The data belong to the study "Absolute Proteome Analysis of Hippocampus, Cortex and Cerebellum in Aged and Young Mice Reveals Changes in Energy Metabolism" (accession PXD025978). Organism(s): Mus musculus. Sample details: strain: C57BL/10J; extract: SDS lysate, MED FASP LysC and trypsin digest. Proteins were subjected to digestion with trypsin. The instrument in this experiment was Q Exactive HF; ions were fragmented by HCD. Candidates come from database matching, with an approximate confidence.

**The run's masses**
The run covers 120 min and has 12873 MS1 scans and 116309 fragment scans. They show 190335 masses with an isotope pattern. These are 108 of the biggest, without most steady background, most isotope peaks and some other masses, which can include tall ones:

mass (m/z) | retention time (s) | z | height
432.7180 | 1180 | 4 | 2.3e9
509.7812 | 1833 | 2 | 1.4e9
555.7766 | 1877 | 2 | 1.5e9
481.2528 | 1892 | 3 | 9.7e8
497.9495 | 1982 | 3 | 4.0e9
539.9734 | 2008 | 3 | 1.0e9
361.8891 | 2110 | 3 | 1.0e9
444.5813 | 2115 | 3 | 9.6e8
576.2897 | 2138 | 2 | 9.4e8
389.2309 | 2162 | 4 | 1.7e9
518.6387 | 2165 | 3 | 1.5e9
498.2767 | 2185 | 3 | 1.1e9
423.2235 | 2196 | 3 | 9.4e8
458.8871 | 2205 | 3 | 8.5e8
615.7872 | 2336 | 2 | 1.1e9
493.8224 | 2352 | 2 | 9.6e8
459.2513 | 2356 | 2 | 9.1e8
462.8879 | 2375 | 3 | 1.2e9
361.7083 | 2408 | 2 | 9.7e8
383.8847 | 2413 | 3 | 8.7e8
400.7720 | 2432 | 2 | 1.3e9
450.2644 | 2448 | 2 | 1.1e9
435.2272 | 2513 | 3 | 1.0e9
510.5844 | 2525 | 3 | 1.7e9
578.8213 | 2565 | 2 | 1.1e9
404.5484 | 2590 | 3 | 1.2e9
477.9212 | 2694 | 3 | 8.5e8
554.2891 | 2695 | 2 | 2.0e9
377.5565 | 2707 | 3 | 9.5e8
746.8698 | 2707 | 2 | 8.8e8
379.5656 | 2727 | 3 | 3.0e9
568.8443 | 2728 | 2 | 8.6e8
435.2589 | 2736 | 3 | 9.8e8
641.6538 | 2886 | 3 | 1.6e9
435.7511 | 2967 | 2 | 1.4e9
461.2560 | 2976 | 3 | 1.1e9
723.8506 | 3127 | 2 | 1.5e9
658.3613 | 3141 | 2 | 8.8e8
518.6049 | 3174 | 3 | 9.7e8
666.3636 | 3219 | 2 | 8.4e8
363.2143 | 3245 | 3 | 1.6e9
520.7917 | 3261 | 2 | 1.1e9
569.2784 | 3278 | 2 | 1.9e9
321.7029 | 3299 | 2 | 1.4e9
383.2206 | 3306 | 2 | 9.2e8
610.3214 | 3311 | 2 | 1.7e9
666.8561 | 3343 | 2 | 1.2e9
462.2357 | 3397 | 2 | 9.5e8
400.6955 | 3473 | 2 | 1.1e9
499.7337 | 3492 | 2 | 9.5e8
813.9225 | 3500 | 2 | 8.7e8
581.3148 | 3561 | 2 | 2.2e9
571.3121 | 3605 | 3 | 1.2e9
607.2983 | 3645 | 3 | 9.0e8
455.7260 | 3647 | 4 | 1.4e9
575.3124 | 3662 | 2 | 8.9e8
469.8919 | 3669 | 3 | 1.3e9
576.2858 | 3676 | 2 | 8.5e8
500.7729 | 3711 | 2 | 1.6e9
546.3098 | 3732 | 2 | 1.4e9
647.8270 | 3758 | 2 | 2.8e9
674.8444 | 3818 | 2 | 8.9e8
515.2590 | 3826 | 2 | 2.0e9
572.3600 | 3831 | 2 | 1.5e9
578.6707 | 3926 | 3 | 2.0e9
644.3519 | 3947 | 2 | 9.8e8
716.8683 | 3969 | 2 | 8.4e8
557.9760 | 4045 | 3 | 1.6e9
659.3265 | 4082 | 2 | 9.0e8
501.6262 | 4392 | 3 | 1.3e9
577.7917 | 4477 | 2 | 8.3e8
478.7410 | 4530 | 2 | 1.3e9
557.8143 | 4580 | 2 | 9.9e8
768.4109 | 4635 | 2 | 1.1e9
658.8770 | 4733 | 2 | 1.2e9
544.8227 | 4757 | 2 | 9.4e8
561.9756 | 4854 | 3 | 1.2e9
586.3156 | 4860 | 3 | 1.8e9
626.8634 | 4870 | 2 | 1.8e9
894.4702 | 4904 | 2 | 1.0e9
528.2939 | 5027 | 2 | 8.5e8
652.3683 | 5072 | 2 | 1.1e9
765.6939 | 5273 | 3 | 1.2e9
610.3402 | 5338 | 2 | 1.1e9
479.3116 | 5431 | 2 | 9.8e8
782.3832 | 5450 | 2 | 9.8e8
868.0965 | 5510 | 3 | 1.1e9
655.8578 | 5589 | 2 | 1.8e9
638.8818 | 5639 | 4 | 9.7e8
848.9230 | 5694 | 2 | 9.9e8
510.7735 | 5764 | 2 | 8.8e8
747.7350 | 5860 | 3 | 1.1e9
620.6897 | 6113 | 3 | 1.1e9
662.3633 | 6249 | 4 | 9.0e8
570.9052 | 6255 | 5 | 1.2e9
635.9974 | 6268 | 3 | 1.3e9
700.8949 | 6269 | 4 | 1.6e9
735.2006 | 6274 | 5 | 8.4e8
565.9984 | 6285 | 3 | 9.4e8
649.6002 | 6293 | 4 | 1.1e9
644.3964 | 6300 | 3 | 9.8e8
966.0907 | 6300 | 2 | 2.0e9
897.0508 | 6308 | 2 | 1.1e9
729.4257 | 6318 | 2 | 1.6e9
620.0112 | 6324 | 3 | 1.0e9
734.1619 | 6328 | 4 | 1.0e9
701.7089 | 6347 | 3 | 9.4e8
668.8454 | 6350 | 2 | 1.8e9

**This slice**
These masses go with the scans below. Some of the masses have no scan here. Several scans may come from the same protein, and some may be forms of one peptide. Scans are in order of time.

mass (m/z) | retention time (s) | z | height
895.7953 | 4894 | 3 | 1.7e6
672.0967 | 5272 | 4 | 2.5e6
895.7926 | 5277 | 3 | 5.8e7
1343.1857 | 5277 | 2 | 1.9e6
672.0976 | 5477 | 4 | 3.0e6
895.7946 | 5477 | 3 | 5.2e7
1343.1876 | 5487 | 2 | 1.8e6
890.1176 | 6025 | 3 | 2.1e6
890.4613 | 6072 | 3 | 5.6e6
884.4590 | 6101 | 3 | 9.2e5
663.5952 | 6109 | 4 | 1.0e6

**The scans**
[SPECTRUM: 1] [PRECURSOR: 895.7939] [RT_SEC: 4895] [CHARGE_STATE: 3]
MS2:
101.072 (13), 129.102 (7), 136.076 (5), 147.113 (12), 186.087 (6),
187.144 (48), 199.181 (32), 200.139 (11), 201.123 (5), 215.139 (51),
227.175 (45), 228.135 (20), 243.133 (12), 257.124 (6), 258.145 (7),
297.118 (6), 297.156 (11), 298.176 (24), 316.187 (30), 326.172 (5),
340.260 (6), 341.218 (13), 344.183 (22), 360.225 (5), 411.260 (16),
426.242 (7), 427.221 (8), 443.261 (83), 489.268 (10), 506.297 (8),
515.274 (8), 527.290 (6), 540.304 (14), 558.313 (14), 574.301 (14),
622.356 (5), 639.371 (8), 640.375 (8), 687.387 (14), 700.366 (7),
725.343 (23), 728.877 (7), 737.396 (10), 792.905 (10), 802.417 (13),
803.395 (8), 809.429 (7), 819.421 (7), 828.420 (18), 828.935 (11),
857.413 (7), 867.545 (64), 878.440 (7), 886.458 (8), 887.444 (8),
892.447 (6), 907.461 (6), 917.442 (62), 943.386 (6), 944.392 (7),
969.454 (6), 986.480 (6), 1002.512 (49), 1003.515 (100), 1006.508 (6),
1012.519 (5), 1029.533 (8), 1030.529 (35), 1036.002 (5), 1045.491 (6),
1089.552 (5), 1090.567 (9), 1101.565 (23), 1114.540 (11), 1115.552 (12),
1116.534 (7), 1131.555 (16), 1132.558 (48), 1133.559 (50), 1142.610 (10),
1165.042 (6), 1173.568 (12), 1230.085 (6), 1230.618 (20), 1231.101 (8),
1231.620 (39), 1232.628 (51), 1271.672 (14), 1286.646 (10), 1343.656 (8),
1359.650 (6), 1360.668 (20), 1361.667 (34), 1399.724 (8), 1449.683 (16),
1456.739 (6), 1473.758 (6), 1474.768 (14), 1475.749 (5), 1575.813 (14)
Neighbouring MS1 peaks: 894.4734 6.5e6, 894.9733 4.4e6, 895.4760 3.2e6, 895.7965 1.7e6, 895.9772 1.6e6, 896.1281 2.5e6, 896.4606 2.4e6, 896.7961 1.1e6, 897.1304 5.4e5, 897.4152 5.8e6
Peak labels: imm(Q) 101.072, y1-H2O+ 129.102, y1+ 147.113, a2+ 199.181, b2+ 227.175, internal GQA 257.124, y2-NH3+ 258.145, internal PAQ 297.156, b3+ 340.260, y4-NH3+ 426.242, y4+ 443.261, b8++ 515.274, y5+ 574.301, y6+ 687.387, b11++ 700.366, b12++ 728.877, b13++ 792.905, y7+ 802.417, b14-H2O++ 819.421, b14++ 828.420, y8+ 917.442, b8-NH3+ 1012.519, b8+ 1029.533, y9+ 1030.529, y10+ 1101.565, b9+ 1142.610, y20-NH3++ 1165.042, y20++ 1173.568, y21++ 1230.085, b10+ 1271.672, y12+ 1286.646, b11+ 1399.724, b12+ 1456.739
Putative peptide: LLIEM(+15.99)EQRLEQGQAIDDLMPAQK
Est. probability: 0.99
Protein: Creatine kinase B-type (Ckb, Q04447)
Probably co-isolated: TITLEVEPSDTIENVK/2 at m/z 894.47, with b2+ 215.139, b3+ 316.187, y3+ 360.225, y4+ 489.268, b5+ 558.313, y9+ 1002.512, y10+ 1131.555, y11+ 1230.618

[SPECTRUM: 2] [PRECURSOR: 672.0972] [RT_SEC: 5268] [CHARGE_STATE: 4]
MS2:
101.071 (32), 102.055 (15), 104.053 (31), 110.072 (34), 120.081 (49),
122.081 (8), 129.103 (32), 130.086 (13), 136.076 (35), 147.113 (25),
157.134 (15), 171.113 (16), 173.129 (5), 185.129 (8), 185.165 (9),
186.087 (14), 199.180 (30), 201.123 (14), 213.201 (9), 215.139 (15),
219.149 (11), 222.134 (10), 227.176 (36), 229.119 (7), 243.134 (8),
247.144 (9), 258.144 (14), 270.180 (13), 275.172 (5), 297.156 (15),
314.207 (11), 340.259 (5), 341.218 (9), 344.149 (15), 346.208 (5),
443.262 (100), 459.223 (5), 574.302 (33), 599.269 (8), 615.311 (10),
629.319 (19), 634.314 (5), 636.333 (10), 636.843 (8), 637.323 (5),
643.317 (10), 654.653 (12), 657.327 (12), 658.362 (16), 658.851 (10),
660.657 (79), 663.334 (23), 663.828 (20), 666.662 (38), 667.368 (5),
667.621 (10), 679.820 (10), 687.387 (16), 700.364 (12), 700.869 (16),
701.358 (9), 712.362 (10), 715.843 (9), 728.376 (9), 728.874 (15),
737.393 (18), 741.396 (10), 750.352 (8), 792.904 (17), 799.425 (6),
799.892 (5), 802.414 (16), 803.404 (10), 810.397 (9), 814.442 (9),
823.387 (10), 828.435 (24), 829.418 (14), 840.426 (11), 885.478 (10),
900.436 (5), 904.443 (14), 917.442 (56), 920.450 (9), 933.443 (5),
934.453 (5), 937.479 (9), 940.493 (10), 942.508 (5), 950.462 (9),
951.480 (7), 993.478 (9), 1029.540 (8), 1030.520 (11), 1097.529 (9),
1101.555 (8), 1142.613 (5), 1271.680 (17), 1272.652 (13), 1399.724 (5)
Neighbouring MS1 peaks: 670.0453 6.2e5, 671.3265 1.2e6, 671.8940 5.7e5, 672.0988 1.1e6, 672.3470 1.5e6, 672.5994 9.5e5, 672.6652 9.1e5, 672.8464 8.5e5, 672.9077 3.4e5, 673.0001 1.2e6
The same neutral mass as scan 1, in a different charge state, but 6 min later. The peaks in common include scan 1's y1+, y4+, y5+, y6+, y7+, y8+, y9+ and y10+.
Peak labels: imm(Q) 101.071, imm(E) 102.055, imm(M) 104.053, y1-H2O+ 129.103, y1-NH3+ 130.086, y1+ 147.113, a2+ 199.180, y4++ 222.134, b2+ 227.176, y2-NH3+ 258.144, y2+ 275.172, internal PAQ 297.156, b3+ 340.259, y3+ 346.208, y4+ 443.262, y8++ 459.223, y5+ 574.302, y11++ 615.311, b10++ 636.333, y6+ 687.387, b11++ 700.364, b11++ isotope 700.869, b12++ 728.874, b13++ 792.904, y7+ 802.414, b14++ 828.435, y8+ 917.442, b8+ 1029.540, y9+ 1030.520, y10+ 1101.555, b9+ 1142.613, b10+ 1271.680, b11+ 1399.724
Putative peptide: LLIEM(+15.99)EQRLEQGQAIDDLMPAQK
Est. probability: 0.99
Protein: Creatine kinase B-type (Ckb, Q04447)

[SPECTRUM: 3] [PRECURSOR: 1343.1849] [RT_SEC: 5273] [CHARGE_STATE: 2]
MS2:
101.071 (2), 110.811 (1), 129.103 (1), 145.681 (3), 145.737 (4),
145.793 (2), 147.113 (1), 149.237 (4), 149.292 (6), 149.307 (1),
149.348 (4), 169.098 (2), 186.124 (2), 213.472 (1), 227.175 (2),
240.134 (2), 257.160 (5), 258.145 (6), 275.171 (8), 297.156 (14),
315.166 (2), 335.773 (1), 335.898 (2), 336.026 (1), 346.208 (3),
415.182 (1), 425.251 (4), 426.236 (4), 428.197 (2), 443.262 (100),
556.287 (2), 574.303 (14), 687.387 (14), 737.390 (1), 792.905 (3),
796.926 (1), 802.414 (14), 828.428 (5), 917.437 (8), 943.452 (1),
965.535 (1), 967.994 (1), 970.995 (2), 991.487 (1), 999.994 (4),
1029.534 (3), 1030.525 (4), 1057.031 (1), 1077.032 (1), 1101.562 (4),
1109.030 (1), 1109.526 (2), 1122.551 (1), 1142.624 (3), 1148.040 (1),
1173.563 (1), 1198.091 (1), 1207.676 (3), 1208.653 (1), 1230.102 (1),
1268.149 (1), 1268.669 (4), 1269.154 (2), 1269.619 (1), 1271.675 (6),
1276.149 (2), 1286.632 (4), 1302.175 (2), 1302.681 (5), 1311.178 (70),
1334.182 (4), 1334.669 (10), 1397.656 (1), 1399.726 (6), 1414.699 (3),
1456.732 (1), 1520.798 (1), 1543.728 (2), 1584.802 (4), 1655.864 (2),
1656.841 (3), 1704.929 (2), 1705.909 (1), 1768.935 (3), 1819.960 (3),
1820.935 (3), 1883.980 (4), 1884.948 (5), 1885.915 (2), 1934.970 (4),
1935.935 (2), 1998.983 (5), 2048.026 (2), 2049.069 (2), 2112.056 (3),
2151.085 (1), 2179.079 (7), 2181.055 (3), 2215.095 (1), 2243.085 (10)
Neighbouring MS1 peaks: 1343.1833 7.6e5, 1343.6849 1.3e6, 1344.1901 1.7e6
The same neutral mass as scan 2, in a different charge state and at about the same time. Shared peaks include scan 2's y3+, y4+, y5+, y6+, y7+, y8+, y9+ and y10+.
Peak labels: imm(Q) 101.071, y1-H2O+ 129.103, y1+ 147.113, internal PA 169.098, b2+ 227.175, y2-H2O+ 257.160, y2-NH3+ 258.145, y2+ 275.171, internal PAQ 297.156, y3+ 346.208, internal AIDD 415.182, y4-H2O+ 425.251, y4-NH3+ 426.236, internal MPAQ 428.197, y4+ 443.262, y5+ 574.303, y6+ 687.387, b13++ 792.905, y7+ 802.414, b14++ 828.428, y8+ 917.437, y17++ 970.995, b17-NH3++ 991.487, b17++ 999.994, b8+ 1029.534, y9+ 1030.525, y19-CH4SO++ 1077.032, y10+ 1101.562, y19++ 1109.030, y19++ isotope 1109.526, b9+ 1142.624, y20++ 1173.563, b10-CH4SO+ 1207.676, y21++ 1230.102, y12-NH3+ 1269.619, b10+ 1271.675, y12+ 1286.632, parent-CH4SO++ 1311.178, parent-H2O++ 1334.182, parent-NH3++ 1334.669, y13-NH3+ 1397.656, b11+ 1399.726, y13+ 1414.699, b12+ 1456.732, b13-CH4SO+ 1520.798, y14+ 1543.728, b13+ 1584.802, b14+ 1655.864, y15+ 1656.841, b15-CH4SO+ 1704.929, b15+ 1768.935, b16-CH4SO+ 1819.960, b17-CH4SO+ 1934.970, b17+ 1998.983, b18+ 2112.056, b19+ 2243.085
Putative peptide: LLIEM(+15.99)EQRLEQGQAIDDLMPAQK
Est. probability: 0.99
Protein: Creatine kinase B-type (Ckb, Q04447)

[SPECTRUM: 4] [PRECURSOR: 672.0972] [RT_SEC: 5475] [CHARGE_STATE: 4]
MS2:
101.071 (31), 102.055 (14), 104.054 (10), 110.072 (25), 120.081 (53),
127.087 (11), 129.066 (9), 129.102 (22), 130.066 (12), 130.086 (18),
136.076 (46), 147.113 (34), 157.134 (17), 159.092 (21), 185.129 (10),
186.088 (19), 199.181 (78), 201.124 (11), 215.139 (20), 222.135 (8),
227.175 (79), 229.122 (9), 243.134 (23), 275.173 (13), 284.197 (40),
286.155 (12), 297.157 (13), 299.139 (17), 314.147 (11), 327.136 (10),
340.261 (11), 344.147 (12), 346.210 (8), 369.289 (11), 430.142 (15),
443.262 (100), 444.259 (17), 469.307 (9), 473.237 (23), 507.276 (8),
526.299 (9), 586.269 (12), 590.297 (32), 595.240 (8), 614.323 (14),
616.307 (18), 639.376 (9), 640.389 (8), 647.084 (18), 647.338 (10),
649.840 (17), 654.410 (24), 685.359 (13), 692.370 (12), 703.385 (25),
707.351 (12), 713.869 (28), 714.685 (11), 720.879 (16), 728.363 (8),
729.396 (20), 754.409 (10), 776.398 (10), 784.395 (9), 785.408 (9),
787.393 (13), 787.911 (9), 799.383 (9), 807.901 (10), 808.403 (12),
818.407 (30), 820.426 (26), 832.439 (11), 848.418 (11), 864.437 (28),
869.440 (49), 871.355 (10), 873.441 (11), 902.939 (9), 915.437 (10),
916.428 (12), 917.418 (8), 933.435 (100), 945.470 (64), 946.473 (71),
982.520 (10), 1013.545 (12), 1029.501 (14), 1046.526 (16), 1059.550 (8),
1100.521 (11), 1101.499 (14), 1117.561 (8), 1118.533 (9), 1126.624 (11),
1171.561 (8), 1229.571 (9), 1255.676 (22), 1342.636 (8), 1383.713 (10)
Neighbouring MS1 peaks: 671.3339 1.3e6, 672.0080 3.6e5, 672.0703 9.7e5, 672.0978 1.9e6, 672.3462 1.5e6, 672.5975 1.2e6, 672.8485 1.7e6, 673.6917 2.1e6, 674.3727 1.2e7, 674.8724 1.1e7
The same precursor as scan 2, but 3 min later. A modification may sit on another residue here, which would move the fragments between the two sites. Shared peaks include scan 2's b2+, b3+, y1+, y2+, y3+, y4+ and y4++.
Peak labels: imm(Q) 101.071, imm(E) 102.055, imm(M) 104.054, y1-H2O+ 129.102, y1-NH3+ 130.086, y1+ 147.113, a2+ 199.181, y4++ 222.135, b2+ 227.175, y2+ 275.173, internal PAQ 297.157, internal QGQ 314.147, b3+ 340.261, internal IDD 344.147, y3+ 346.210, y4+ 443.262, b4+ 469.307, b8++ 507.276, y5-CH4SO+ 526.299, y5+ 590.297, b11++ 692.370, y6+ 703.385, b12++ 720.879, b6+ 729.396, y7-CH4SO+ 754.409, b13-NH3++ 776.398, y7+ 818.407, b14++ 820.426, y8-CH4SO+ 869.440, y8-H2O+ 915.437, y8+ 933.435, y9-CH4SO+ 982.520, b8+ 1013.545, y9-NH3+ 1029.501, y9+ 1046.526, y10-NH3+ 1100.521, y10+ 1117.561, b9+ 1126.624, b10+ 1255.676
Putative peptide: LLIEMEQRLEQGQAIDDLM(+15.99)PAQK
Est. probability: 0.99
Protein: Creatine kinase B-type (Ckb, Q04447)

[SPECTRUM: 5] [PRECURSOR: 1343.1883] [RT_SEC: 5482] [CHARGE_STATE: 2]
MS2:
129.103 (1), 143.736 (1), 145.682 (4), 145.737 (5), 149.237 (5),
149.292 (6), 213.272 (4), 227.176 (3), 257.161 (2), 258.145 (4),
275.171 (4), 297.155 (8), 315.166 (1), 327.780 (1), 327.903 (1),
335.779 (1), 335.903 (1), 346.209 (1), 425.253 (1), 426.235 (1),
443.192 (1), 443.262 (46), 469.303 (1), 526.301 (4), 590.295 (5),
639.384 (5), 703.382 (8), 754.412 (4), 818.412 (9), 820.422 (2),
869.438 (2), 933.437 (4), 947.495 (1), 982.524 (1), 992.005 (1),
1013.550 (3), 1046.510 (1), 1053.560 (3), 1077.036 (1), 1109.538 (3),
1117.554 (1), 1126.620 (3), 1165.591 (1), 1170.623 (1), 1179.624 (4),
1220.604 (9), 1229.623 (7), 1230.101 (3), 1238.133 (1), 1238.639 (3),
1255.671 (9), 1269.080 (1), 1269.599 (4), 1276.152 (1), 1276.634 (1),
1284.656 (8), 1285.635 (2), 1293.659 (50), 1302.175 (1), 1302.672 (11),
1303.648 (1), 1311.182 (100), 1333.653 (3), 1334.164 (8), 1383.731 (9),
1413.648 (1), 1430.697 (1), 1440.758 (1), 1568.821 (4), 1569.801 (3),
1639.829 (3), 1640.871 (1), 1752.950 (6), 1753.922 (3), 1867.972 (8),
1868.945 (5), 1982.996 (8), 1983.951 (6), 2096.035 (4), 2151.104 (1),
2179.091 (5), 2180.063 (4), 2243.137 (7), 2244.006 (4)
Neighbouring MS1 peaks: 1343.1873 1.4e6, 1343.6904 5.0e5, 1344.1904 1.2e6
The same neutral mass as scan 1, in a different charge state, but 10 min later. A modification may sit on another residue here, which would move the fragments between the two sites. Shared peaks include that scan's b2+, y4+ and y21++.
Peak labels: y1-H2O+ 129.103, b2+ 227.176, y2-H2O+ 257.161, y2-NH3+ 258.145, y2+ 275.171, internal PAQ 297.155, y3+ 346.209, y4-H2O+ 425.253, y4-NH3+ 426.235, internal EQGQ 443.192, y4+ 443.262, b4+ 469.303, y5-CH4SO+ 526.301, y5+ 590.295, y6-CH4SO+ 639.384, y6+ 703.382, y7-CH4SO+ 754.412, y7+ 818.412, b14++ 820.422, y8-CH4SO+ 869.438, y8+ 933.437, y9-CH4SO+ 982.524, b17++ 992.005, b8+ 1013.550, y9+ 1046.510, y10-CH4SO+ 1053.560, y10+ 1117.554, b9+ 1126.620, y21++ 1230.101, b10-NH3+ 1238.639, b10+ 1255.671, parent-CH4SO++ 1311.182, parent-H2O++ 1334.164, b11+ 1383.731, y13-NH3+ 1413.648, y13+ 1430.697, b12+ 1440.758, b13+ 1568.821, b14+ 1639.829, b15+ 1752.950, b16+ 1867.972, b17+ 1982.996, b18+ 2096.035, b19+ 2243.137
Putative peptide: LLIEMEQRLEQGQAIDDLM(+15.99)PAQK
Est. probability: 0.99
Protein: Creatine kinase B-type (Ckb, Q04447)

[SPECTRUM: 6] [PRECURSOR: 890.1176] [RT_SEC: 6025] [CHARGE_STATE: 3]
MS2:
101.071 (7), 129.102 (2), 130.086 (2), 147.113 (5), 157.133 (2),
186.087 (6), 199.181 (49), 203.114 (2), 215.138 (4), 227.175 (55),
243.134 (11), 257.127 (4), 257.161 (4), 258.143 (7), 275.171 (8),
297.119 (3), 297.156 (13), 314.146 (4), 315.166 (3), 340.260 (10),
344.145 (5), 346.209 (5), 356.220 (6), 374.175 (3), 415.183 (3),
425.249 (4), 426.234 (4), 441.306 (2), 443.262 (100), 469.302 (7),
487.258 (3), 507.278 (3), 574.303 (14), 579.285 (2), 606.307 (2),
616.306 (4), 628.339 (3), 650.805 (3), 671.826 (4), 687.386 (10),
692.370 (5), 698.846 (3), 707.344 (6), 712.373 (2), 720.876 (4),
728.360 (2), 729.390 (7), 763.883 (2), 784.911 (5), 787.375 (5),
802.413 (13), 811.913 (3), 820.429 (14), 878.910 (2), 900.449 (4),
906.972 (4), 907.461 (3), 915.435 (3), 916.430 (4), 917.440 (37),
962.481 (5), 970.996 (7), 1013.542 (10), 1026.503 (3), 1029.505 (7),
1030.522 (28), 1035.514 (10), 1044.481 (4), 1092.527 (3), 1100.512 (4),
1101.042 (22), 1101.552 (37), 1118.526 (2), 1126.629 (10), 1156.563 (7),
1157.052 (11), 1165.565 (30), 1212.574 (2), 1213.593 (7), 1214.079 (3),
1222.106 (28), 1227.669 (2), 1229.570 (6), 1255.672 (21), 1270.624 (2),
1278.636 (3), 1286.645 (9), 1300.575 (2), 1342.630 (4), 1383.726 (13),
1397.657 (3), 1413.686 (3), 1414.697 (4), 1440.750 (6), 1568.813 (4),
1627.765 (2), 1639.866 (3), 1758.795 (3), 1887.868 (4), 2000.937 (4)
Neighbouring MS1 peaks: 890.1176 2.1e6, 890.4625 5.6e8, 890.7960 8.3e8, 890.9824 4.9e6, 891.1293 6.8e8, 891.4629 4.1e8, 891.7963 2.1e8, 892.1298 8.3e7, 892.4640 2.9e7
Peak labels: no assignments
Putative peptide: unknown

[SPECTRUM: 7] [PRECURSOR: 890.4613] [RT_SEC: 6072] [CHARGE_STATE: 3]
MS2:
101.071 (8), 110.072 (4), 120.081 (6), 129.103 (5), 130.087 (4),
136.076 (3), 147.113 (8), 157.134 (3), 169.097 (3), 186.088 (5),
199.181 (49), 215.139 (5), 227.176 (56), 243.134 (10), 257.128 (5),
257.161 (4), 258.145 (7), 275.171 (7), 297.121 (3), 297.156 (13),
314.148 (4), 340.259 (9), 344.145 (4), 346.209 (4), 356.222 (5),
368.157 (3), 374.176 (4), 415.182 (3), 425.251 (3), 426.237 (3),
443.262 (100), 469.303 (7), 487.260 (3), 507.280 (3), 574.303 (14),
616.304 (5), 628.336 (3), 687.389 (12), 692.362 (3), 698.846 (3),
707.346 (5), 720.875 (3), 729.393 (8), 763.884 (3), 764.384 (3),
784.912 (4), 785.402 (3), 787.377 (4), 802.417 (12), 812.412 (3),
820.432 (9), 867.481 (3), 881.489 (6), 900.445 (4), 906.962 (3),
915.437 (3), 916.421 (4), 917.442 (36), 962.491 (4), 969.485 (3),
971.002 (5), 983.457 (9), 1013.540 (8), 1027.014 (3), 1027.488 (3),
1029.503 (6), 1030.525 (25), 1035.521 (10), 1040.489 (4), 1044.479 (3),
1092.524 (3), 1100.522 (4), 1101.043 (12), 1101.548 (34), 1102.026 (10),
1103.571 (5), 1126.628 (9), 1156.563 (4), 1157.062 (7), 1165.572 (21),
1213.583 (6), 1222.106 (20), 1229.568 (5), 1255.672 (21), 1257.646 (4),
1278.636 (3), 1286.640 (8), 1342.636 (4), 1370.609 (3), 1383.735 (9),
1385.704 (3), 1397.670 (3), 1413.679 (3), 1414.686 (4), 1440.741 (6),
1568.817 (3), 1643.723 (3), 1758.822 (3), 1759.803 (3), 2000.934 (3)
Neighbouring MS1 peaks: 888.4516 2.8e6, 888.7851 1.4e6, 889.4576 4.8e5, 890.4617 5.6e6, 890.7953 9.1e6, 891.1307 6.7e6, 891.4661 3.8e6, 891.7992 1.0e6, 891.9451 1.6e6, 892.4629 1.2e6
Compared with scan 3, the neutral mass is about 15.99 Da lighter. The peaks in common include that scan's y6+, y7+, y8+, y9+, y10+, y12+, y13+ and y17++. Moved by the same mass: scan 3's b8+ to 1013.540, b9+ to 1126.628, b10+ to 1255.672, b11+ to 1383.735, b12+ to 1440.741.
Peak labels: imm(Q) 101.071, y1-H2O+ 129.103, y1-NH3+ 130.087, y1+ 147.113, internal PA 169.097, internal QG 186.088, a2+ 199.181, internal IE-CO 215.139, b2+ 227.176, internal IE 243.134, y2-H2O+ 257.161, y2-NH3+ 258.145, y2+ 275.171, internal PAQ 297.156, internal QGQ 314.148, b3+ 340.259, internal IDD 344.145, y3+ 346.209, internal LIE 356.222, internal IEM 374.176, internal AIDD 415.182, y4-H2O+ 425.251, y4-NH3+ 426.237, y4+ 443.262, b4+ 469.303, internal LIEM 487.260, b8++ 507.280, y5+ 574.303, b10++ 628.336, y6+ 687.389, b11++ 692.362, y13-H2O++ 698.846, b12++ 720.875, b6+ 729.393, b13++ 784.912, y7-NH3+ 785.402, y7+ 802.417, b14++ 820.432, y16++ 906.962, y8+ 917.442, y17-NH3++ 962.491, y17++ 971.002, b8+ 1013.540, y18-NH3++ 1027.014, y9+ 1030.525, y18++ 1035.521, y19-NH3++ 1092.524, y19++ 1101.043, y10+ 1101.548, b9+ 1126.628, y20-H2O++ 1156.563, y20-NH3++ 1157.062, y20++ 1165.572, y21-NH3++ 1213.583, y21++ 1222.106, b10+ 1255.672, y22++ 1278.636, y12+ 1286.640, b11+ 1383.735, y13-NH3+ 1397.670, y13+ 1414.686, b12+ 1440.741, b13+ 1568.817
Putative peptide: LLIEMEQRLEQGQAIDDLMPAQK
Est. probability: 0.99
Protein: Creatine kinase B-type (Ckb, Q04447)

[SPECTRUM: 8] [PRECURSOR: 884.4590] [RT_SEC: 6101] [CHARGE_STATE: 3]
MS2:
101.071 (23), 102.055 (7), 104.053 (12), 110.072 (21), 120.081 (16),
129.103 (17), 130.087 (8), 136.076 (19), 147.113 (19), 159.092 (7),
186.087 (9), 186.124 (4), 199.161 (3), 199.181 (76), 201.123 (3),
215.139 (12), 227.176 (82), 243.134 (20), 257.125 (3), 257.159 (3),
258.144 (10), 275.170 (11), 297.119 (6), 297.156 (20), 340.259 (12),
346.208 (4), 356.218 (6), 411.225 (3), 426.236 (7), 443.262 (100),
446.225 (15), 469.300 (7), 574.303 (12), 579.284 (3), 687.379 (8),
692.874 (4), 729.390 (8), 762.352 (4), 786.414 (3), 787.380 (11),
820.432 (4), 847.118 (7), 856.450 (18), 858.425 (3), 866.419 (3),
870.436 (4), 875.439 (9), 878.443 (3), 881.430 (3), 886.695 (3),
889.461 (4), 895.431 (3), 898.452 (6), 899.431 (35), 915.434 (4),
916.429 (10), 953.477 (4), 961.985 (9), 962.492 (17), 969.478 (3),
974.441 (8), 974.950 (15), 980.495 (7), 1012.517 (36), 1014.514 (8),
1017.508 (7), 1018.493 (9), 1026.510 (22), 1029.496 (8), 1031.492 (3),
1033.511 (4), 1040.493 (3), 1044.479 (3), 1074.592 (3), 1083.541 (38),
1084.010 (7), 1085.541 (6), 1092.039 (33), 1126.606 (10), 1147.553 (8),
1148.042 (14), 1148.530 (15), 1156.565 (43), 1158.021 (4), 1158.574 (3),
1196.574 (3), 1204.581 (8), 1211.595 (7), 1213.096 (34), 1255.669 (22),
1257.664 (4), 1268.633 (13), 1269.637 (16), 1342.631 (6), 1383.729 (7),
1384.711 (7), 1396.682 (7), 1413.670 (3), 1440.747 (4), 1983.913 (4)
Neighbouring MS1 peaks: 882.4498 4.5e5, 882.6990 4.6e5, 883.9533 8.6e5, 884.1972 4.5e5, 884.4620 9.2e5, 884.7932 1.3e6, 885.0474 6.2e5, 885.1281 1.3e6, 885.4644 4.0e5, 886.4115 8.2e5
Peak labels: imm(Q) 101.071, imm(E) 102.055, imm(M) 104.053, y1-H2O+ 129.103, y1-NH3+ 130.087, y1+ 147.113, internal QG 186.087, a2+ 199.181, internal IE-CO 215.139, b2+ 227.176, internal IE 243.134, internal GQA 257.125, y2-H2O+ 257.159, y2-NH3+ 258.144, y2+ 275.170, internal PAQ 297.156, b3+ 340.259, y3+ 346.208, internal LIE 356.218, y4-NH3+ 426.236, y4+ 443.262, b4+ 469.300, y5+ 574.303, y6+ 687.379, b6+ 729.390, b14++ 820.432, parent-H2O+++ 878.443, y8-H2O+ 881.430, y16-NH3++ 889.461, y8+ 899.431, y17-NH3++ 953.477, y17++ 961.985, y17++ isotope 962.492, y9+ 1012.517, y18-H2O++ 1017.508, y18++ 1026.510, y10+ 1083.541, y19++ 1092.039, y20-H2O++ 1147.553, y20-NH3++ 1148.042, y20++ 1156.565, y21-NH3++ 1204.581, y11+ 1211.595, y21++ 1213.096, b10+ 1255.669, y12+ 1268.633, y22++ 1269.637, b11+ 1383.729, y13+ 1396.682, b12+ 1440.747
Putative peptide: LLIEMEQRLEQGQAID(-18.01)DLMPAQK
Est. probability: 0.45
Alternative assignments: LLIEMEQRLEQGQAIDD(-18.01)LMPAQK, probability 0.45
Too few site-determining ions to place the modification firmly.
Protein: Creatine kinase B-type (Ckb, Q04447)

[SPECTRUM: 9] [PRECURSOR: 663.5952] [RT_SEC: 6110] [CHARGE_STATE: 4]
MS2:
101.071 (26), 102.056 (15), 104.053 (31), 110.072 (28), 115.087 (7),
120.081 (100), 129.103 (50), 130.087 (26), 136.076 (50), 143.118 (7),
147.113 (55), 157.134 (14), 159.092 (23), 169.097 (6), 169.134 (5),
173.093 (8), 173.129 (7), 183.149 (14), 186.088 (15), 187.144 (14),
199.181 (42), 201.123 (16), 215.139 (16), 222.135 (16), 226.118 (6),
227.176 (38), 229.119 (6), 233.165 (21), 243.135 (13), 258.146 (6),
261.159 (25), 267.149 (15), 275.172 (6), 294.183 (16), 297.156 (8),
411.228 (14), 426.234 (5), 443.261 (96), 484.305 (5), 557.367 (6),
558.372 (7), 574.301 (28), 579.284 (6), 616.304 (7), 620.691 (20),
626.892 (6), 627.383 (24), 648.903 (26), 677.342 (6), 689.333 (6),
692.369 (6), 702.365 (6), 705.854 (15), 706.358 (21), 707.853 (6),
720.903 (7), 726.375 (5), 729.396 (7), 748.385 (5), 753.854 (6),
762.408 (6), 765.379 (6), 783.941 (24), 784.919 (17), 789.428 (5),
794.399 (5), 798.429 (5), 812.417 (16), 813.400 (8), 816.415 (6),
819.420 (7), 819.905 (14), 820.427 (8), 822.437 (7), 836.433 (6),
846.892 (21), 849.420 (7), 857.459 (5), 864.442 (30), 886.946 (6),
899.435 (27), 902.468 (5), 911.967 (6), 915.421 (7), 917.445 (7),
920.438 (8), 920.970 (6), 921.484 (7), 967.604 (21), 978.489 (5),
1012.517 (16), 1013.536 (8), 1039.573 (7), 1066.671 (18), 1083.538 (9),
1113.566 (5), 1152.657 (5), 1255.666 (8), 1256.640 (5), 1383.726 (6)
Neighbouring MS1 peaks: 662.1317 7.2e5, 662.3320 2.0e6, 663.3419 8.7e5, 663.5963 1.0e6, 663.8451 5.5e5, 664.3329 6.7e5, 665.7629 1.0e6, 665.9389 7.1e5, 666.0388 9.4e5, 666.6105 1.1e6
Peak labels: imm(Q) 101.071, imm(E) 102.056, imm(M) 104.053, y1-H2O+ 129.103, y1-NH3+ 130.087, y1+ 147.113, a2+ 199.181, y4++ 222.135, b2+ 227.176, y2-NH3+ 258.146, y2+ 275.172, internal PAQ 297.156, y4-NH3+ 426.234, y4+ 443.261, y5+ 574.301, b11++ 692.369, b6+ 729.396, b13++ 784.919, y15++ 819.905, b14++ 820.427, b7+ 857.459, y8+ 899.435, y9+ 1012.517, b8+ 1013.536, y10+ 1083.538, b10+ 1255.666, b11+ 1383.726
Putative peptide: LLIEMEQRLEQGQAID(-18.01)DLMPAQK
Est. probability: 0.45
Alternative assignments: LLIEMEQRLEQGQAIDD(-18.01)LMPAQK, probability 0.45
Too few site-determining ions to place the modification firmly.
Protein: Creatine kinase B-type (Ckb, Q04447)

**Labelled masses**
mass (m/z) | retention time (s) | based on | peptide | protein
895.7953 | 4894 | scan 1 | LLIEM(+15.99)EQRLEQGQAIDDLMPAQK | Ckb
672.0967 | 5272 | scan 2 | LLIEM(+15.99)EQRLEQGQAIDDLMPAQK | Ckb
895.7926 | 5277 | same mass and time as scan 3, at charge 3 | LLIEM(+15.99)EQRLEQGQAIDDLMPAQK | Ckb
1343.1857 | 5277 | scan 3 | LLIEM(+15.99)EQRLEQGQAIDDLMPAQK | Ckb
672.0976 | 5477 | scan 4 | LLIEMEQRLEQGQAIDDLM(+15.99)PAQK | Ckb
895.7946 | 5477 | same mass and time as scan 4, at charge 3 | LLIEMEQRLEQGQAIDDLM(+15.99)PAQK | Ckb
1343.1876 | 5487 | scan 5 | LLIEMEQRLEQGQAIDDLM(+15.99)PAQK | Ckb
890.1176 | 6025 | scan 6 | no label | -
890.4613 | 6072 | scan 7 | LLIEMEQRLEQGQAIDDLMPAQK | Ckb
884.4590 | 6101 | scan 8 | LLIEMEQRLEQGQAID(-18.01)DLMPAQK (site uncertain) | Ckb
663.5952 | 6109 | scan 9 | LLIEMEQRLEQGQAID(-18.01)DLMPAQK (site uncertain) | Ckb